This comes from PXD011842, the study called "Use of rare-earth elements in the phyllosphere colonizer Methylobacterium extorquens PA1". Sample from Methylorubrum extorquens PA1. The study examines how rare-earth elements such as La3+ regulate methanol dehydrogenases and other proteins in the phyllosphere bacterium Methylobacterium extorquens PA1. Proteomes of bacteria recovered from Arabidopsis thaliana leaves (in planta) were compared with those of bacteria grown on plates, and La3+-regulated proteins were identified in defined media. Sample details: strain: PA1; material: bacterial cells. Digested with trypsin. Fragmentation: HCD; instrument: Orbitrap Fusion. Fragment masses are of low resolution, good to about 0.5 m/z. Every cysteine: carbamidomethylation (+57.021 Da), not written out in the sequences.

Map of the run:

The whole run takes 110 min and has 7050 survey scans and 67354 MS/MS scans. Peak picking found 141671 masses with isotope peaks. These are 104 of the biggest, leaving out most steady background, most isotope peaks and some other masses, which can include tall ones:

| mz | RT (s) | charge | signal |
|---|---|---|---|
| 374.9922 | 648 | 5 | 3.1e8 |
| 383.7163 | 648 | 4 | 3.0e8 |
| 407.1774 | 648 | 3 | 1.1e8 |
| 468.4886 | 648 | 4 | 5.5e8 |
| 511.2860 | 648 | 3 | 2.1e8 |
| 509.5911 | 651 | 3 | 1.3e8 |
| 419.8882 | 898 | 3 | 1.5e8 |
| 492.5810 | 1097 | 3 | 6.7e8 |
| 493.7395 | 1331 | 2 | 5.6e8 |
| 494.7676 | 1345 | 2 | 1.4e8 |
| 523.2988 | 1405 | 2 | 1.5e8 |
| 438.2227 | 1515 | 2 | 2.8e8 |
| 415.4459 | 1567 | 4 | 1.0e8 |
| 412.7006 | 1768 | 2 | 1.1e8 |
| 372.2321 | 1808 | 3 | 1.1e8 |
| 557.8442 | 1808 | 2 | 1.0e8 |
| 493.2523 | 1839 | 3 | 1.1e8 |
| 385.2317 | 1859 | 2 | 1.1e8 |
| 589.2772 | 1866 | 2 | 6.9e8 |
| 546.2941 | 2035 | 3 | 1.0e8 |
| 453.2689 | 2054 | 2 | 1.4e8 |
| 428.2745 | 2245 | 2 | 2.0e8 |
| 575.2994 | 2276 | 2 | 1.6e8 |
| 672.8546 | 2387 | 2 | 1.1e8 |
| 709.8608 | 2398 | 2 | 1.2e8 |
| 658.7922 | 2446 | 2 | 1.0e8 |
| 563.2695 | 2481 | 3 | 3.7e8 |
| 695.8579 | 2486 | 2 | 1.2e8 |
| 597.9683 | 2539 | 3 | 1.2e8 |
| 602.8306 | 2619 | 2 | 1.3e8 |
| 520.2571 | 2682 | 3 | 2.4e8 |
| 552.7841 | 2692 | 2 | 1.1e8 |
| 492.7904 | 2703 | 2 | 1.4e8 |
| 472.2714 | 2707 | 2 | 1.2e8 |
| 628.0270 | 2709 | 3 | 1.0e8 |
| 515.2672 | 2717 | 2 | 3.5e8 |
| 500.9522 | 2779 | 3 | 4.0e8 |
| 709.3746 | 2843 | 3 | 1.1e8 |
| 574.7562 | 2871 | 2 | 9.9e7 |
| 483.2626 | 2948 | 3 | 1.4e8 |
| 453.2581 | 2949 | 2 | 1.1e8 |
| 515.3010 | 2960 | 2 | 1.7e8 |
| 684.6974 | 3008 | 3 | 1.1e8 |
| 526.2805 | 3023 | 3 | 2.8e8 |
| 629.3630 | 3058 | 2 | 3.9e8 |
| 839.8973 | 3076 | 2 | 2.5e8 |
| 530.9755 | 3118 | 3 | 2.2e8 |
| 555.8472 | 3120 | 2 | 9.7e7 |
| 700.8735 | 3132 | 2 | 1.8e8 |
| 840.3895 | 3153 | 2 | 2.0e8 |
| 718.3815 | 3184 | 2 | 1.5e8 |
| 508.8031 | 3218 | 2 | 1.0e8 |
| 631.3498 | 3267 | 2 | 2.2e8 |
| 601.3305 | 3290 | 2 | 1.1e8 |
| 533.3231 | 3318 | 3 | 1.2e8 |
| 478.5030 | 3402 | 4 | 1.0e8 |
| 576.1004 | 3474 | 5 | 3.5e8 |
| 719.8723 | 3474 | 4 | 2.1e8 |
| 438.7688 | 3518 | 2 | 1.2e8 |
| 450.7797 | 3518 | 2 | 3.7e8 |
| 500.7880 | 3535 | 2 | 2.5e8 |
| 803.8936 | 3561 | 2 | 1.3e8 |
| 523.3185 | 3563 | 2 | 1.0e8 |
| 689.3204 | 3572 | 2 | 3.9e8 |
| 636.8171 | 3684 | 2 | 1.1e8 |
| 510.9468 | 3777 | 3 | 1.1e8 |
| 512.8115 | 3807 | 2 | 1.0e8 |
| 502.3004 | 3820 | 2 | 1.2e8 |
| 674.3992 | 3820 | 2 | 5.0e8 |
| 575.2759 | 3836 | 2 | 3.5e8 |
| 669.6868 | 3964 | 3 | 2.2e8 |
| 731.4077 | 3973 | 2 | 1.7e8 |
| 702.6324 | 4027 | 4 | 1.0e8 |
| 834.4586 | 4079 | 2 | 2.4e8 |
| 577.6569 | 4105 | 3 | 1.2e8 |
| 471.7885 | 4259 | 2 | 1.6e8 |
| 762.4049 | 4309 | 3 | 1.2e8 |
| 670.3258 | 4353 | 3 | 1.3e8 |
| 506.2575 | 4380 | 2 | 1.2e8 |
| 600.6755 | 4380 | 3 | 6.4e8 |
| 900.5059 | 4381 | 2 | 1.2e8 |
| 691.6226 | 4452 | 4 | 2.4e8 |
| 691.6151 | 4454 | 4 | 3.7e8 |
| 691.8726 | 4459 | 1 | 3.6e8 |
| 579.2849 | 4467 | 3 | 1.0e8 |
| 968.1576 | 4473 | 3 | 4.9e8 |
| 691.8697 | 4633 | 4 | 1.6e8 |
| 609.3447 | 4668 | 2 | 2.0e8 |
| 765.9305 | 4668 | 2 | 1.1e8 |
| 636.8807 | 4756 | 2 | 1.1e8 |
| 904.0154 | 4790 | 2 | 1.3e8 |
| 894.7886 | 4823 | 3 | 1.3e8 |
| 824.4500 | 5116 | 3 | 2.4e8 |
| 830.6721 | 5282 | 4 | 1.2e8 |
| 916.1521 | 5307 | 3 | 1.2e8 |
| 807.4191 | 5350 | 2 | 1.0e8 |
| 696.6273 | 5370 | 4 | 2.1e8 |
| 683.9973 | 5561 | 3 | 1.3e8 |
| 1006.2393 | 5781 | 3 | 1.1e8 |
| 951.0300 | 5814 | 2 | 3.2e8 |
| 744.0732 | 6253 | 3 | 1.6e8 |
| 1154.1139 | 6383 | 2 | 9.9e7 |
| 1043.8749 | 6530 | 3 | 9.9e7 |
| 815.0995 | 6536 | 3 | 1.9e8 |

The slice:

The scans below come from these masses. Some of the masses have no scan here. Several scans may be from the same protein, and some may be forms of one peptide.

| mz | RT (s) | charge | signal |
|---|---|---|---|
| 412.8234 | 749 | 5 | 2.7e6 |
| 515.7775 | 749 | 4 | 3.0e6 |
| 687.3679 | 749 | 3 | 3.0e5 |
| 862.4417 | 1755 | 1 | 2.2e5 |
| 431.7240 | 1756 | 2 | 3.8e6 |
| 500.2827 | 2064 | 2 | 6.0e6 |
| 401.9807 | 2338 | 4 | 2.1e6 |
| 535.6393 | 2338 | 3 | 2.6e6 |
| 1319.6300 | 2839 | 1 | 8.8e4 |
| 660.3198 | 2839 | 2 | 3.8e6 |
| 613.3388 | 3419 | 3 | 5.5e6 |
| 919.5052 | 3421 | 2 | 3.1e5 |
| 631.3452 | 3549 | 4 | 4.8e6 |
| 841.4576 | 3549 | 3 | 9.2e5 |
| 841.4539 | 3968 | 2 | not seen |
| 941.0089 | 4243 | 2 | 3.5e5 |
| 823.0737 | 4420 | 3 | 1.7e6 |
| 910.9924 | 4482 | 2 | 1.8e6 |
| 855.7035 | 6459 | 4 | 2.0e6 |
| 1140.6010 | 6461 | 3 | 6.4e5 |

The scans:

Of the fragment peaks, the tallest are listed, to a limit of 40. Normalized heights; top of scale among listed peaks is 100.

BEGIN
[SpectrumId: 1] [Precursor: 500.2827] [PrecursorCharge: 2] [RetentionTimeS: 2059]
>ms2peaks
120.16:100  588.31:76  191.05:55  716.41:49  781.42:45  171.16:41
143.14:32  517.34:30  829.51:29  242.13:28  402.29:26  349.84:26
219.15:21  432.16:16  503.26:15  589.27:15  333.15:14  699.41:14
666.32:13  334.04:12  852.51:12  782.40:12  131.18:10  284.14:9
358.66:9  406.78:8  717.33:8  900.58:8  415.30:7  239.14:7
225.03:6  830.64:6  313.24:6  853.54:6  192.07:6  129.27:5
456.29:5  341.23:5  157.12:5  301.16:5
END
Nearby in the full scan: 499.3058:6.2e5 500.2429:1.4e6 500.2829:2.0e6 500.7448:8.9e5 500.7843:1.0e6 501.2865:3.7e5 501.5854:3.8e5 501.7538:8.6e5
Interpreted peaks:
- y4, 402.29
- y5, 517.34
- y6, 588.31
- y7, 716.41
- y7(2+), 358.66
- y8, 829.51
- y8(2+), 415.30
- y9, 900.58
- b2, 171.16
- b3, 284.14
- y1-H2O, 157.12
- y7-NH3, 699.41
- y7-H2O(2+), 349.84
- a2, 143.14
- y6 M+1, 589.27
- y7 M+1, 717.33
- y8 M+1, 830.64
Best candidate: VALQADGGIR
Match confidence: high
Other contenders: nothing close
Protein: Glutamate synthase [NADPH] large chain (BK022_15095, A0A1S1P404, Methylorubrum extorquens)

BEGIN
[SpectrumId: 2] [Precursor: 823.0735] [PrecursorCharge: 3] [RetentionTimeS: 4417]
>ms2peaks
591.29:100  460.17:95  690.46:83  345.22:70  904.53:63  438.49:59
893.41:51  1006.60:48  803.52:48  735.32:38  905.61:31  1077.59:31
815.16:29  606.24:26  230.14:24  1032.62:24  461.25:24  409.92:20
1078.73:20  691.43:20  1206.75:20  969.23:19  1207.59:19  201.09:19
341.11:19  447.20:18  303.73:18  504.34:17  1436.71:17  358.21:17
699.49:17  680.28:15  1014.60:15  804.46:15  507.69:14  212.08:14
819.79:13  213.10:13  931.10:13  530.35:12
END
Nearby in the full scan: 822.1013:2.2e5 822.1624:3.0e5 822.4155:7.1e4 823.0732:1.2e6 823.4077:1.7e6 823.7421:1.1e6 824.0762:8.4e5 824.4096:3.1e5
Interpreted peaks:
- y3, 345.22
- y4, 460.17
- y5, 591.29
- y6, 690.46
- y7, 803.52
- y8, 904.53
- y9, 1032.62
- b6, 606.24
- b6(2+), 303.73
- b7, 735.32
- b9, 893.41
- b9(2+), 447.20
- b10, 1006.60
- b11, 1077.59
- y9-H2O, 1014.60
- b11-H2O(2+), 530.35
- y4 M+1, 461.25
- y6 M+1, 691.43
- y7 M+1, 804.46
- y8 M+1, 905.61
- b11 M+1, 1078.73
Best candidate: HAGGPWETGLAETQQTLVMN(+0.98)GLR
Match confidence: high
Other contenders: nothing close
Protein: Glutamate synthase [NADPH] large chain (BK022_15095, A0A1S1P404, Methylorubrum extorquens)

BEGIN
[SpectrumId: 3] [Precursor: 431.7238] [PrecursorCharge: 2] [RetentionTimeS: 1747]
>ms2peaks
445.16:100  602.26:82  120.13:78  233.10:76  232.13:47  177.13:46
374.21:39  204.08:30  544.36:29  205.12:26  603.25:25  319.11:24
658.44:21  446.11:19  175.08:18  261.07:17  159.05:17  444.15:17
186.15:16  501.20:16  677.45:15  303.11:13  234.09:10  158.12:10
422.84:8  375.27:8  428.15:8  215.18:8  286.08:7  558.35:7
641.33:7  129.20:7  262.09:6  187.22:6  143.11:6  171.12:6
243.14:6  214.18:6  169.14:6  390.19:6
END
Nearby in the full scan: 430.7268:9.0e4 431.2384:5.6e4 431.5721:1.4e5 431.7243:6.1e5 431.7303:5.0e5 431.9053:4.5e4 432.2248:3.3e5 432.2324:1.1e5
Interpreted peaks:
- y1, 175.08
- y2, 232.13
- y4, 444.15
- y5, 501.20
- y6, 602.26
- b2, 261.07
- y1-NH3, 158.12
- y2-NH3, 215.18
- b2-H2O, 243.14
- a2, 233.10
- parent-H2O(2+), 422.84
- y6 M+1, 603.25
Best candidate: FITGPDGR
Match confidence: high
Other contenders: nothing close
Protein: Glutamate synthase [NADPH] large chain (BK022_15095, A0A1S1P404, Methylorubrum extorquens)

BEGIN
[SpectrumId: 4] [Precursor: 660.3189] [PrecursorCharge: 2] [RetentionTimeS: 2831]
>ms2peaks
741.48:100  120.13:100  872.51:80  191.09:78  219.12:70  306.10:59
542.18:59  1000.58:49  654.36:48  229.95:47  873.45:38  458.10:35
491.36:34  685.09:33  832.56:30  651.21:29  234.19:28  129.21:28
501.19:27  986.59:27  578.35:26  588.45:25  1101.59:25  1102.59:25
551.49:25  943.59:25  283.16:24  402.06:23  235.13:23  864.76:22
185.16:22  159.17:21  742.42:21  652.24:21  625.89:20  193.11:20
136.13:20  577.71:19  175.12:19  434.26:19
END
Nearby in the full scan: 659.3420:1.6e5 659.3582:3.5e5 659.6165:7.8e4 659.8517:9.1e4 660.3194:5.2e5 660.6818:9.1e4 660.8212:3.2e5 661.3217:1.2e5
Interpreted peaks:
- y2, 234.19
- y4, 434.26
- y5, 491.36
- y6, 654.36
- y7, 741.48
- y8, 872.51
- y9, 943.59
- y10, 1000.58
- y11, 1101.59
- y11(2+), 551.49
- b2, 219.12
- y1-H2O, 129.21
- a2, 191.09
- parent-H2O(2+), 651.21
- Imm-Y, 136.13
- y7 M+1, 742.42
- y8 M+1, 873.45
Best candidate: FATGAMSYGSISK
Match confidence: high
Other contenders: nothing close
Protein: Glutamate synthase [NADPH] large chain (BK022_15095, A0A1S1P404, Methylorubrum extorquens)

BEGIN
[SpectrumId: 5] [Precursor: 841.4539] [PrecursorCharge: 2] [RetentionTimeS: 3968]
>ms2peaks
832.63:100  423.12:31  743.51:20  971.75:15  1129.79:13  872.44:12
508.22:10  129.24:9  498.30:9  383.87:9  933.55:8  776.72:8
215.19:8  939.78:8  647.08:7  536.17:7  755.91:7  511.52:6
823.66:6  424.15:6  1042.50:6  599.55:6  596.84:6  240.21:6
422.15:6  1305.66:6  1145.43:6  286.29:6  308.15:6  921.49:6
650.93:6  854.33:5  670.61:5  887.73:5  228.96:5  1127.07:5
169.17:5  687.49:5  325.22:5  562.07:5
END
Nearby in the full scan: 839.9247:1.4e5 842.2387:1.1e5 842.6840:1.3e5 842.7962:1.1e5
Interpreted peaks:
- y7, 743.51
- y8, 872.44
- y9, 971.75
- y10, 1042.50
- y11, 1129.79
- b3, 325.22
- b9, 939.78
- y1-H2O, 129.24
- y13-H2O(2+), 670.61
- b3-NH3, 308.15
- b4-H2O, 422.15
- b4-NH3, 423.12
- b9-H2O, 921.49
- b13-H2O, 1305.66
- parent-H2O(2+), 832.63
- b4-NH3 M+1, 424.15
Best candidate: QPVDISAVEPASEIVK
Match confidence: fairly high
Other contenders: nothing close
Protein: Glutamate synthase [NADPH] large chain (BK022_15095, A0A1S1P404, Methylorubrum extorquens)

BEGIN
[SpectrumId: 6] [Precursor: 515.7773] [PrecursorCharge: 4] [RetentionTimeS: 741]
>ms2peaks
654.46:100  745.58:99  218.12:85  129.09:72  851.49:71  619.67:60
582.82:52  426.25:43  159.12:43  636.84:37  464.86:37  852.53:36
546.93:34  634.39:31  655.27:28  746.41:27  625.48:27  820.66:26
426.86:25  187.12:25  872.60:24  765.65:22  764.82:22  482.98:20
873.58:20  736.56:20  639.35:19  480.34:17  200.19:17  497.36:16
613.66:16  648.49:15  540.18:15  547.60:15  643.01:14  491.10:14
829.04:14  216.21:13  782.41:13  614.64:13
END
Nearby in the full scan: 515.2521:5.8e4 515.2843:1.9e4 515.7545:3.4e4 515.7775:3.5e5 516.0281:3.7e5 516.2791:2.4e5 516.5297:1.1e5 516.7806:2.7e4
Interpreted peaks:
- y2, 218.12
- y8, 851.49
- y9(2+), 482.98
- y10(2+), 546.93
- y15(2+), 745.58
- y15(3+), 497.36
- y18(3+), 582.82
- y19(3+), 625.48
- b2, 187.12
- y1-H2O, 129.09
- y2-H2O, 200.19
- a2, 159.12
- y8(2+) or b5-NH3, 426.25
- y15-H2O(2+) or y7-H2O, 736.56
- y8 M+1, 852.53
Best candidate: VSQGAKPGEGGQLPGHKVDAK
Match confidence: high
Other contenders: nothing close
Protein: Glutamate synthase [NADPH] large chain (BK022_15095, A0A1S1P404, Methylorubrum extorquens)

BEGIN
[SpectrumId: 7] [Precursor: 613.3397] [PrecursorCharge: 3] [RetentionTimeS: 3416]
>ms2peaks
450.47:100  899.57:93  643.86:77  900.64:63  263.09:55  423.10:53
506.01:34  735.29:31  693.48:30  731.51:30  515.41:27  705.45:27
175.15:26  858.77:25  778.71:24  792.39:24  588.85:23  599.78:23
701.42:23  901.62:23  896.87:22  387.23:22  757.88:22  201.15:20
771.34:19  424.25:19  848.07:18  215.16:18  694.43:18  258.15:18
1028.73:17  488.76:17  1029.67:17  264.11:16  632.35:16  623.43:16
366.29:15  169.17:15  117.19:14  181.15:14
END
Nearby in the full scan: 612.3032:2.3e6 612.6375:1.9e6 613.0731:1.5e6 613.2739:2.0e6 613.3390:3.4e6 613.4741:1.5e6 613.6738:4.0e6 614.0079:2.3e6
Interpreted peaks:
- y1, 175.15
- y4, 515.41
- y4(2+), 258.15
- y6, 731.51
- y6(2+), 366.29
- y8, 899.57
- y8(2+), 450.47
- y9, 1028.73
- y11(2+), 599.78
- y14(2+), 757.88
- b6-NH3, 623.43
- b7-H2O, 693.48
- b8-H2O, 792.39
- b12-H2O(2+), 588.85
- b7-H2O M+1, 694.43
- y8 M+1, 900.64
Best candidate: QPVDISAVEPASEIVKR
Match confidence: high
Other contenders: nothing close
Protein: Glutamate synthase [NADPH] large chain (BK022_15095, A0A1S1P404, Methylorubrum extorquens)

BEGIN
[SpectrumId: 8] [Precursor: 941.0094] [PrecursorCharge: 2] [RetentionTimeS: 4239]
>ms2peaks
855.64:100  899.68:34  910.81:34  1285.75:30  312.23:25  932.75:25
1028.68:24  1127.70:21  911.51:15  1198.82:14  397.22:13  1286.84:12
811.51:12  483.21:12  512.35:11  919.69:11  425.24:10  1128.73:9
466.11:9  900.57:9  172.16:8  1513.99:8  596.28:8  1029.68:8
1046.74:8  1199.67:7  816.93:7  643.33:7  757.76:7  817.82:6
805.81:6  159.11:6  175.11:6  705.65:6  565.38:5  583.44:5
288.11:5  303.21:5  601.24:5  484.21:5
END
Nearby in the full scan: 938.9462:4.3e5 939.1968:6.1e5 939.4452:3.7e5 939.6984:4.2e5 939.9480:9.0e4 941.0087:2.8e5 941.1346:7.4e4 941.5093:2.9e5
Relative to scan 7, this peptide measures about 43.01 Da heavier. Recurring here: that scan's y1, y8, y9 and y14(2+).
Interpreted peaks:
- y1, 175.11
- y2, 303.21
- y8, 899.68
- y9, 1028.68
- y10, 1127.70
- y11, 1198.82
- y12, 1285.75
- y12(2+), 643.33
- y14, 1513.99
- y14(2+), 757.76
- y16(2+), 855.64
- b1, 172.16
- b4, 483.21
- b5, 596.28
- b4-NH3, 466.11
- b4 M+1, 484.21
- y8 M+1, 900.57
- y9 M+1, 1029.68
- y10 M+1, 1128.73
- y11 M+1, 1199.67
- y12 M+1, 1286.84
Best candidate: (+43.01)-QPVDISAVEPASEIVKR
Match confidence: fairly high
Other contenders: nothing close
Protein: Glutamate synthase [NADPH] large chain (BK022_15095, A0A1S1P404, Methylorubrum extorquens)

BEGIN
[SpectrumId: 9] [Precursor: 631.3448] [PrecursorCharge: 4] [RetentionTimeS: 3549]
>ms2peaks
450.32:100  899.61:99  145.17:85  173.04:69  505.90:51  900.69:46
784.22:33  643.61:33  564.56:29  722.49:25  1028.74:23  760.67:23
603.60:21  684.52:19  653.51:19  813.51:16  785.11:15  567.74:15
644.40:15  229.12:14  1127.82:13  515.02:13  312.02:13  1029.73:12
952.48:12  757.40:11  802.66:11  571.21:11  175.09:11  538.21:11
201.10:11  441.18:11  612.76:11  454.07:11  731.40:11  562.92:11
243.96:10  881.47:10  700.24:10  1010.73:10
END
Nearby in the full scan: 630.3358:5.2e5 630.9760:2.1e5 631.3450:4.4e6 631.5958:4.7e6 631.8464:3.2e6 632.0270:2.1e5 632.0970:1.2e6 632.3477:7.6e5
Compared with scan 7, the neutral mass is about 684.35 Da heavier. Recurring here: scan 7's y1, y6, y8, y8(2+), y9 and y14(2+).
Interpreted peaks:
- y1, 175.09
- y6, 731.40
- y7, 802.66
- y8, 899.61
- y8(2+), 450.32
- y9, 1028.74
- y9(2+), 515.02
- y10, 1127.82
- y10(2+), 564.56
- y12(2+), 643.61
- y13(2+), 700.24
- y14(2+), 757.40
- y19(3+), 684.52
- y20(3+), 722.49
- y21(3+), 760.67
- y22(3+), 784.22
- b2, 173.04
- b8, 813.51
- b11(2+), 562.92
- a2, 145.17
- y8 M+1, 900.69
- y9 M+1, 1029.73
Best candidate: TAADLGRQPVDISAVEPASEIVKR
Match confidence: high
Other contenders: nothing close
Protein: Glutamate synthase [NADPH] large chain (BK022_15095, A0A1S1P404, Methylorubrum extorquens)

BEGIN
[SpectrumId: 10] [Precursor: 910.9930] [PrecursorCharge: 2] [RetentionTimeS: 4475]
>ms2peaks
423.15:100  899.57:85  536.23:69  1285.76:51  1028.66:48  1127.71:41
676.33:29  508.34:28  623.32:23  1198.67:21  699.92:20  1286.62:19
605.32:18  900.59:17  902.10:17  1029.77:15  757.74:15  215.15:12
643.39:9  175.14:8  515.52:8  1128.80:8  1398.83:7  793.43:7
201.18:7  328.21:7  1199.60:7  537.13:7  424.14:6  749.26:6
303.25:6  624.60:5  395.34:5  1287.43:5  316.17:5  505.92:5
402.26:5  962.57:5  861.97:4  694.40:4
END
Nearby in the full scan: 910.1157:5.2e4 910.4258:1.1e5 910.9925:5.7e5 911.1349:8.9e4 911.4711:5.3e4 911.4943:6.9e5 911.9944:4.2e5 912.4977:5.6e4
Against scan 7, the neutral mass is about 17.03 Da lighter. Recurring here: scan 7's y1, y4, y8, y9 and y14(2+).
Interpreted peaks:
- y1, 175.14
- y2, 303.25
- y3, 402.26
- y4, 515.52
- y8, 899.57
- y9, 1028.66
- y10, 1127.71
- y11, 1198.67
- y12, 1285.76
- y12(2+), 643.39
- y13, 1398.83
- y13(2+), 699.92
- y14(2+), 757.74
- b4, 423.15
- b5, 536.23
- b6, 623.32
- b7, 694.40
- b8, 793.43
- y9-H2O(2+), 505.92
- b6-H2O, 605.32
- b7-H2O, 676.33
- a4, 395.34
- a5, 508.34
- parent-H2O(2+), 902.10
- b4 M+1, 424.14
- b5 M+1, 537.13
- y8 M+1, 900.59
- y9 M+1, 1029.77
- y10 M+1, 1128.80
- y11 M+1, 1199.60
- y12 M+1, 1286.62
Best candidate: (-17.03)-QPVDISAVEPASEIVKR
Match confidence: high
Other contenders: nothing close
Protein: Glutamate synthase [NADPH] large chain (BK022_15095, A0A1S1P404, Methylorubrum extorquens)

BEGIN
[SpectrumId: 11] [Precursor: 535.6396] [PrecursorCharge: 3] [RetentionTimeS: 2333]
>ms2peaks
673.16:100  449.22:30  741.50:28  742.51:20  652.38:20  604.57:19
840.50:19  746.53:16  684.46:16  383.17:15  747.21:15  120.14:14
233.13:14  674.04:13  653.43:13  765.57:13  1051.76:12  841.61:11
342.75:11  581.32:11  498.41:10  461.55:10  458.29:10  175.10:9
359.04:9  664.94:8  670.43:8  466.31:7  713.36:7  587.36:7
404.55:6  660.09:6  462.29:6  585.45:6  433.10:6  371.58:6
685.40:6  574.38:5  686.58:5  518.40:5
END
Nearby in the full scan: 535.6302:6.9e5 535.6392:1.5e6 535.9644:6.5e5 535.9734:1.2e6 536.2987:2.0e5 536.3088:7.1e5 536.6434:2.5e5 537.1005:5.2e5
Interpreted peaks:
- y1, 175.10
- y3, 359.04
- y4, 458.29
- y5, 587.36
- y6, 684.46
- y6(2+), 342.75
- y7, 741.50
- y7(2+), 371.58
- y8, 840.50
- y10, 1051.76
- y11(2+), 604.57
- y12(2+), 673.16
- y12(3+), 449.22
- y13(2+), 746.53
- y13(3+), 498.41
- b6, 765.57
- b7(2+), 433.10
- b8(2+), 461.55
- b10(2+), 574.38
- a2, 233.13
- Imm-F, 120.14
- y6 M+1, 685.40
- y8 M+1, 841.61
Best candidate: LFHRPNVGPEVAIR
Match confidence: high
Other contenders: nothing close
Protein: Glutamate synthase [NADPH] large chain (BK022_15095, A0A1S1P404, Methylorubrum extorquens)

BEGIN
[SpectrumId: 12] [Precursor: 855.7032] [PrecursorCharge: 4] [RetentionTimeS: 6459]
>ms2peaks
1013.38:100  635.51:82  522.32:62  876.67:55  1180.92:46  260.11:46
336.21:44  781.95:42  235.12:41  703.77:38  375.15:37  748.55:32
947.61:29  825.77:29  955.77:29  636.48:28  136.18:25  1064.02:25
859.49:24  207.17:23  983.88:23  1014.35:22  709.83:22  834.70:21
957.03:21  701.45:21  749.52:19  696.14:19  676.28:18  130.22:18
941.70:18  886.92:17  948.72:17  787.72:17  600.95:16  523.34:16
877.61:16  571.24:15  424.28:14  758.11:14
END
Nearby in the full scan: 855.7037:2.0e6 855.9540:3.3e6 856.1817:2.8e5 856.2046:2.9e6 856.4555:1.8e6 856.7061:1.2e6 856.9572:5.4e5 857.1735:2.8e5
Interpreted peaks:
- y2, 260.11
- y3, 375.15
- y4, 522.32
- y5, 635.51
- y6, 748.55
- y7, 876.67
- y8, 947.61
- y14(2+), 834.70
- b2, 235.12
- b3, 336.21
- b22(2+), 1180.92
- b22(3+), 787.72
- y1-NH3, 130.22
- y7-NH3, 859.49
- b6-H2O, 571.24
- a2, 207.17
- Imm-Y, 136.18
- y4 M+1, 523.34
- y5 M+1, 636.48
- y6 M+1, 749.52
- y7 M+1, 877.61
Best candidate: YATPGVGLISPPPHHDIYSIEDLAQLIFDLK
Match confidence: fairly high
Other contenders: nothing close
Protein: Glutamate synthase [NADPH] large chain (BK022_15095, A0A1S1P404, Methylorubrum extorquens)

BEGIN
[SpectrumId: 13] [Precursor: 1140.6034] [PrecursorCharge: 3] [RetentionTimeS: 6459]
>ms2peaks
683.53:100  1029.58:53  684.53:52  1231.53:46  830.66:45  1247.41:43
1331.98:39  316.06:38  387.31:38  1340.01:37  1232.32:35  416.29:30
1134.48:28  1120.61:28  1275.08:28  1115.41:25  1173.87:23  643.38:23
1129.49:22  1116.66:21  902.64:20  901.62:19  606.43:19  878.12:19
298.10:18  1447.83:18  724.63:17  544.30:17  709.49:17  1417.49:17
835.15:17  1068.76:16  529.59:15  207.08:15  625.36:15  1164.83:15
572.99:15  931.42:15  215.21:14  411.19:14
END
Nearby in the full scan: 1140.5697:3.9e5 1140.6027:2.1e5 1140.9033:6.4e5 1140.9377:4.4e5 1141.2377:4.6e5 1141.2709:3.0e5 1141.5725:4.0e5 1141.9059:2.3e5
Interpreted peaks: no assignments
Best candidate: no confident match

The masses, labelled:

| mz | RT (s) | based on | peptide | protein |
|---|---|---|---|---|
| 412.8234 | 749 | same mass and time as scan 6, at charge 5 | VSQGAKPGEGGQLPGHKVDAK | Glutamate synthase [NADPH] large chain (A0A1S1P404) |
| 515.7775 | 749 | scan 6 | VSQGAKPGEGGQLPGHKVDAK | Glutamate synthase [NADPH] large chain (A0A1S1P404) |
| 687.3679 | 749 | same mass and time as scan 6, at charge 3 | VSQGAKPGEGGQLPGHKVDAK | Glutamate synthase [NADPH] large chain (A0A1S1P404) |
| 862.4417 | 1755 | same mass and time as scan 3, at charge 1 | FITGPDGR | Glutamate synthase [NADPH] large chain (A0A1S1P404) |
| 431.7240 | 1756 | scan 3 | FITGPDGR | Glutamate synthase [NADPH] large chain (A0A1S1P404) |
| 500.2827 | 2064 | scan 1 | VALQADGGIR | Glutamate synthase [NADPH] large chain (A0A1S1P404) |
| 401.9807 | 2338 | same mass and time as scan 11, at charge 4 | LFHRPNVGPEVAIR | Glutamate synthase [NADPH] large chain (A0A1S1P404) |
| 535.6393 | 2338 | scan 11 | LFHRPNVGPEVAIR | Glutamate synthase [NADPH] large chain (A0A1S1P404) |
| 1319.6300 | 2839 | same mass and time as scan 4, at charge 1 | FATGAMSYGSISK | Glutamate synthase [NADPH] large chain (A0A1S1P404) |
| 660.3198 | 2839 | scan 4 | FATGAMSYGSISK | Glutamate synthase [NADPH] large chain (A0A1S1P404) |
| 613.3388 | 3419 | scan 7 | QPVDISAVEPASEIVKR | Glutamate synthase [NADPH] large chain (A0A1S1P404) |
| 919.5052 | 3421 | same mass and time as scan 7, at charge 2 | QPVDISAVEPASEIVKR | Glutamate synthase [NADPH] large chain (A0A1S1P404) |
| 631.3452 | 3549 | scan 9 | TAADLGRQPVDISAVEPASEIVKR | Glutamate synthase [NADPH] large chain (A0A1S1P404) |
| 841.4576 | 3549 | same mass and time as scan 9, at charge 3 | TAADLGRQPVDISAVEPASEIVKR | Glutamate synthase [NADPH] large chain (A0A1S1P404) |
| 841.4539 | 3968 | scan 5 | QPVDISAVEPASEIVK | Glutamate synthase [NADPH] large chain (A0A1S1P404) |
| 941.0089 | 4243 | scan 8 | (+43.01)-QPVDISAVEPASEIVKR | Glutamate synthase [NADPH] large chain (A0A1S1P404) |
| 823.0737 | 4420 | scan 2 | HAGGPWETGLAETQQTLVMN(+0.98)GLR | Glutamate synthase [NADPH] large chain (A0A1S1P404) |
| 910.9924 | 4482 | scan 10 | (-17.03)-QPVDISAVEPASEIVKR | Glutamate synthase [NADPH] large chain (A0A1S1P404) |
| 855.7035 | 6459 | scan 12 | YATPGVGLISPPPHHDIYSIEDLAQLIFDLK | Glutamate synthase [NADPH] large chain (A0A1S1P404) |
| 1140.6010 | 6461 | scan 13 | unassigned | - |

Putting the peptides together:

- Scans 1, 2, 3, 4, 5, 6, 7, 8, 9, 10, 11 and 12: 10 peptides of Glutamate synthase [NADPH] large chain (BK022_15095, A0A1S1P404, Methylorubrum extorquens). These scans cover residues 893-929, 958-965, 996-1016, 1022-1052, 1104-1126, 1129-1138 and 1251-1264 of its 1572 residues.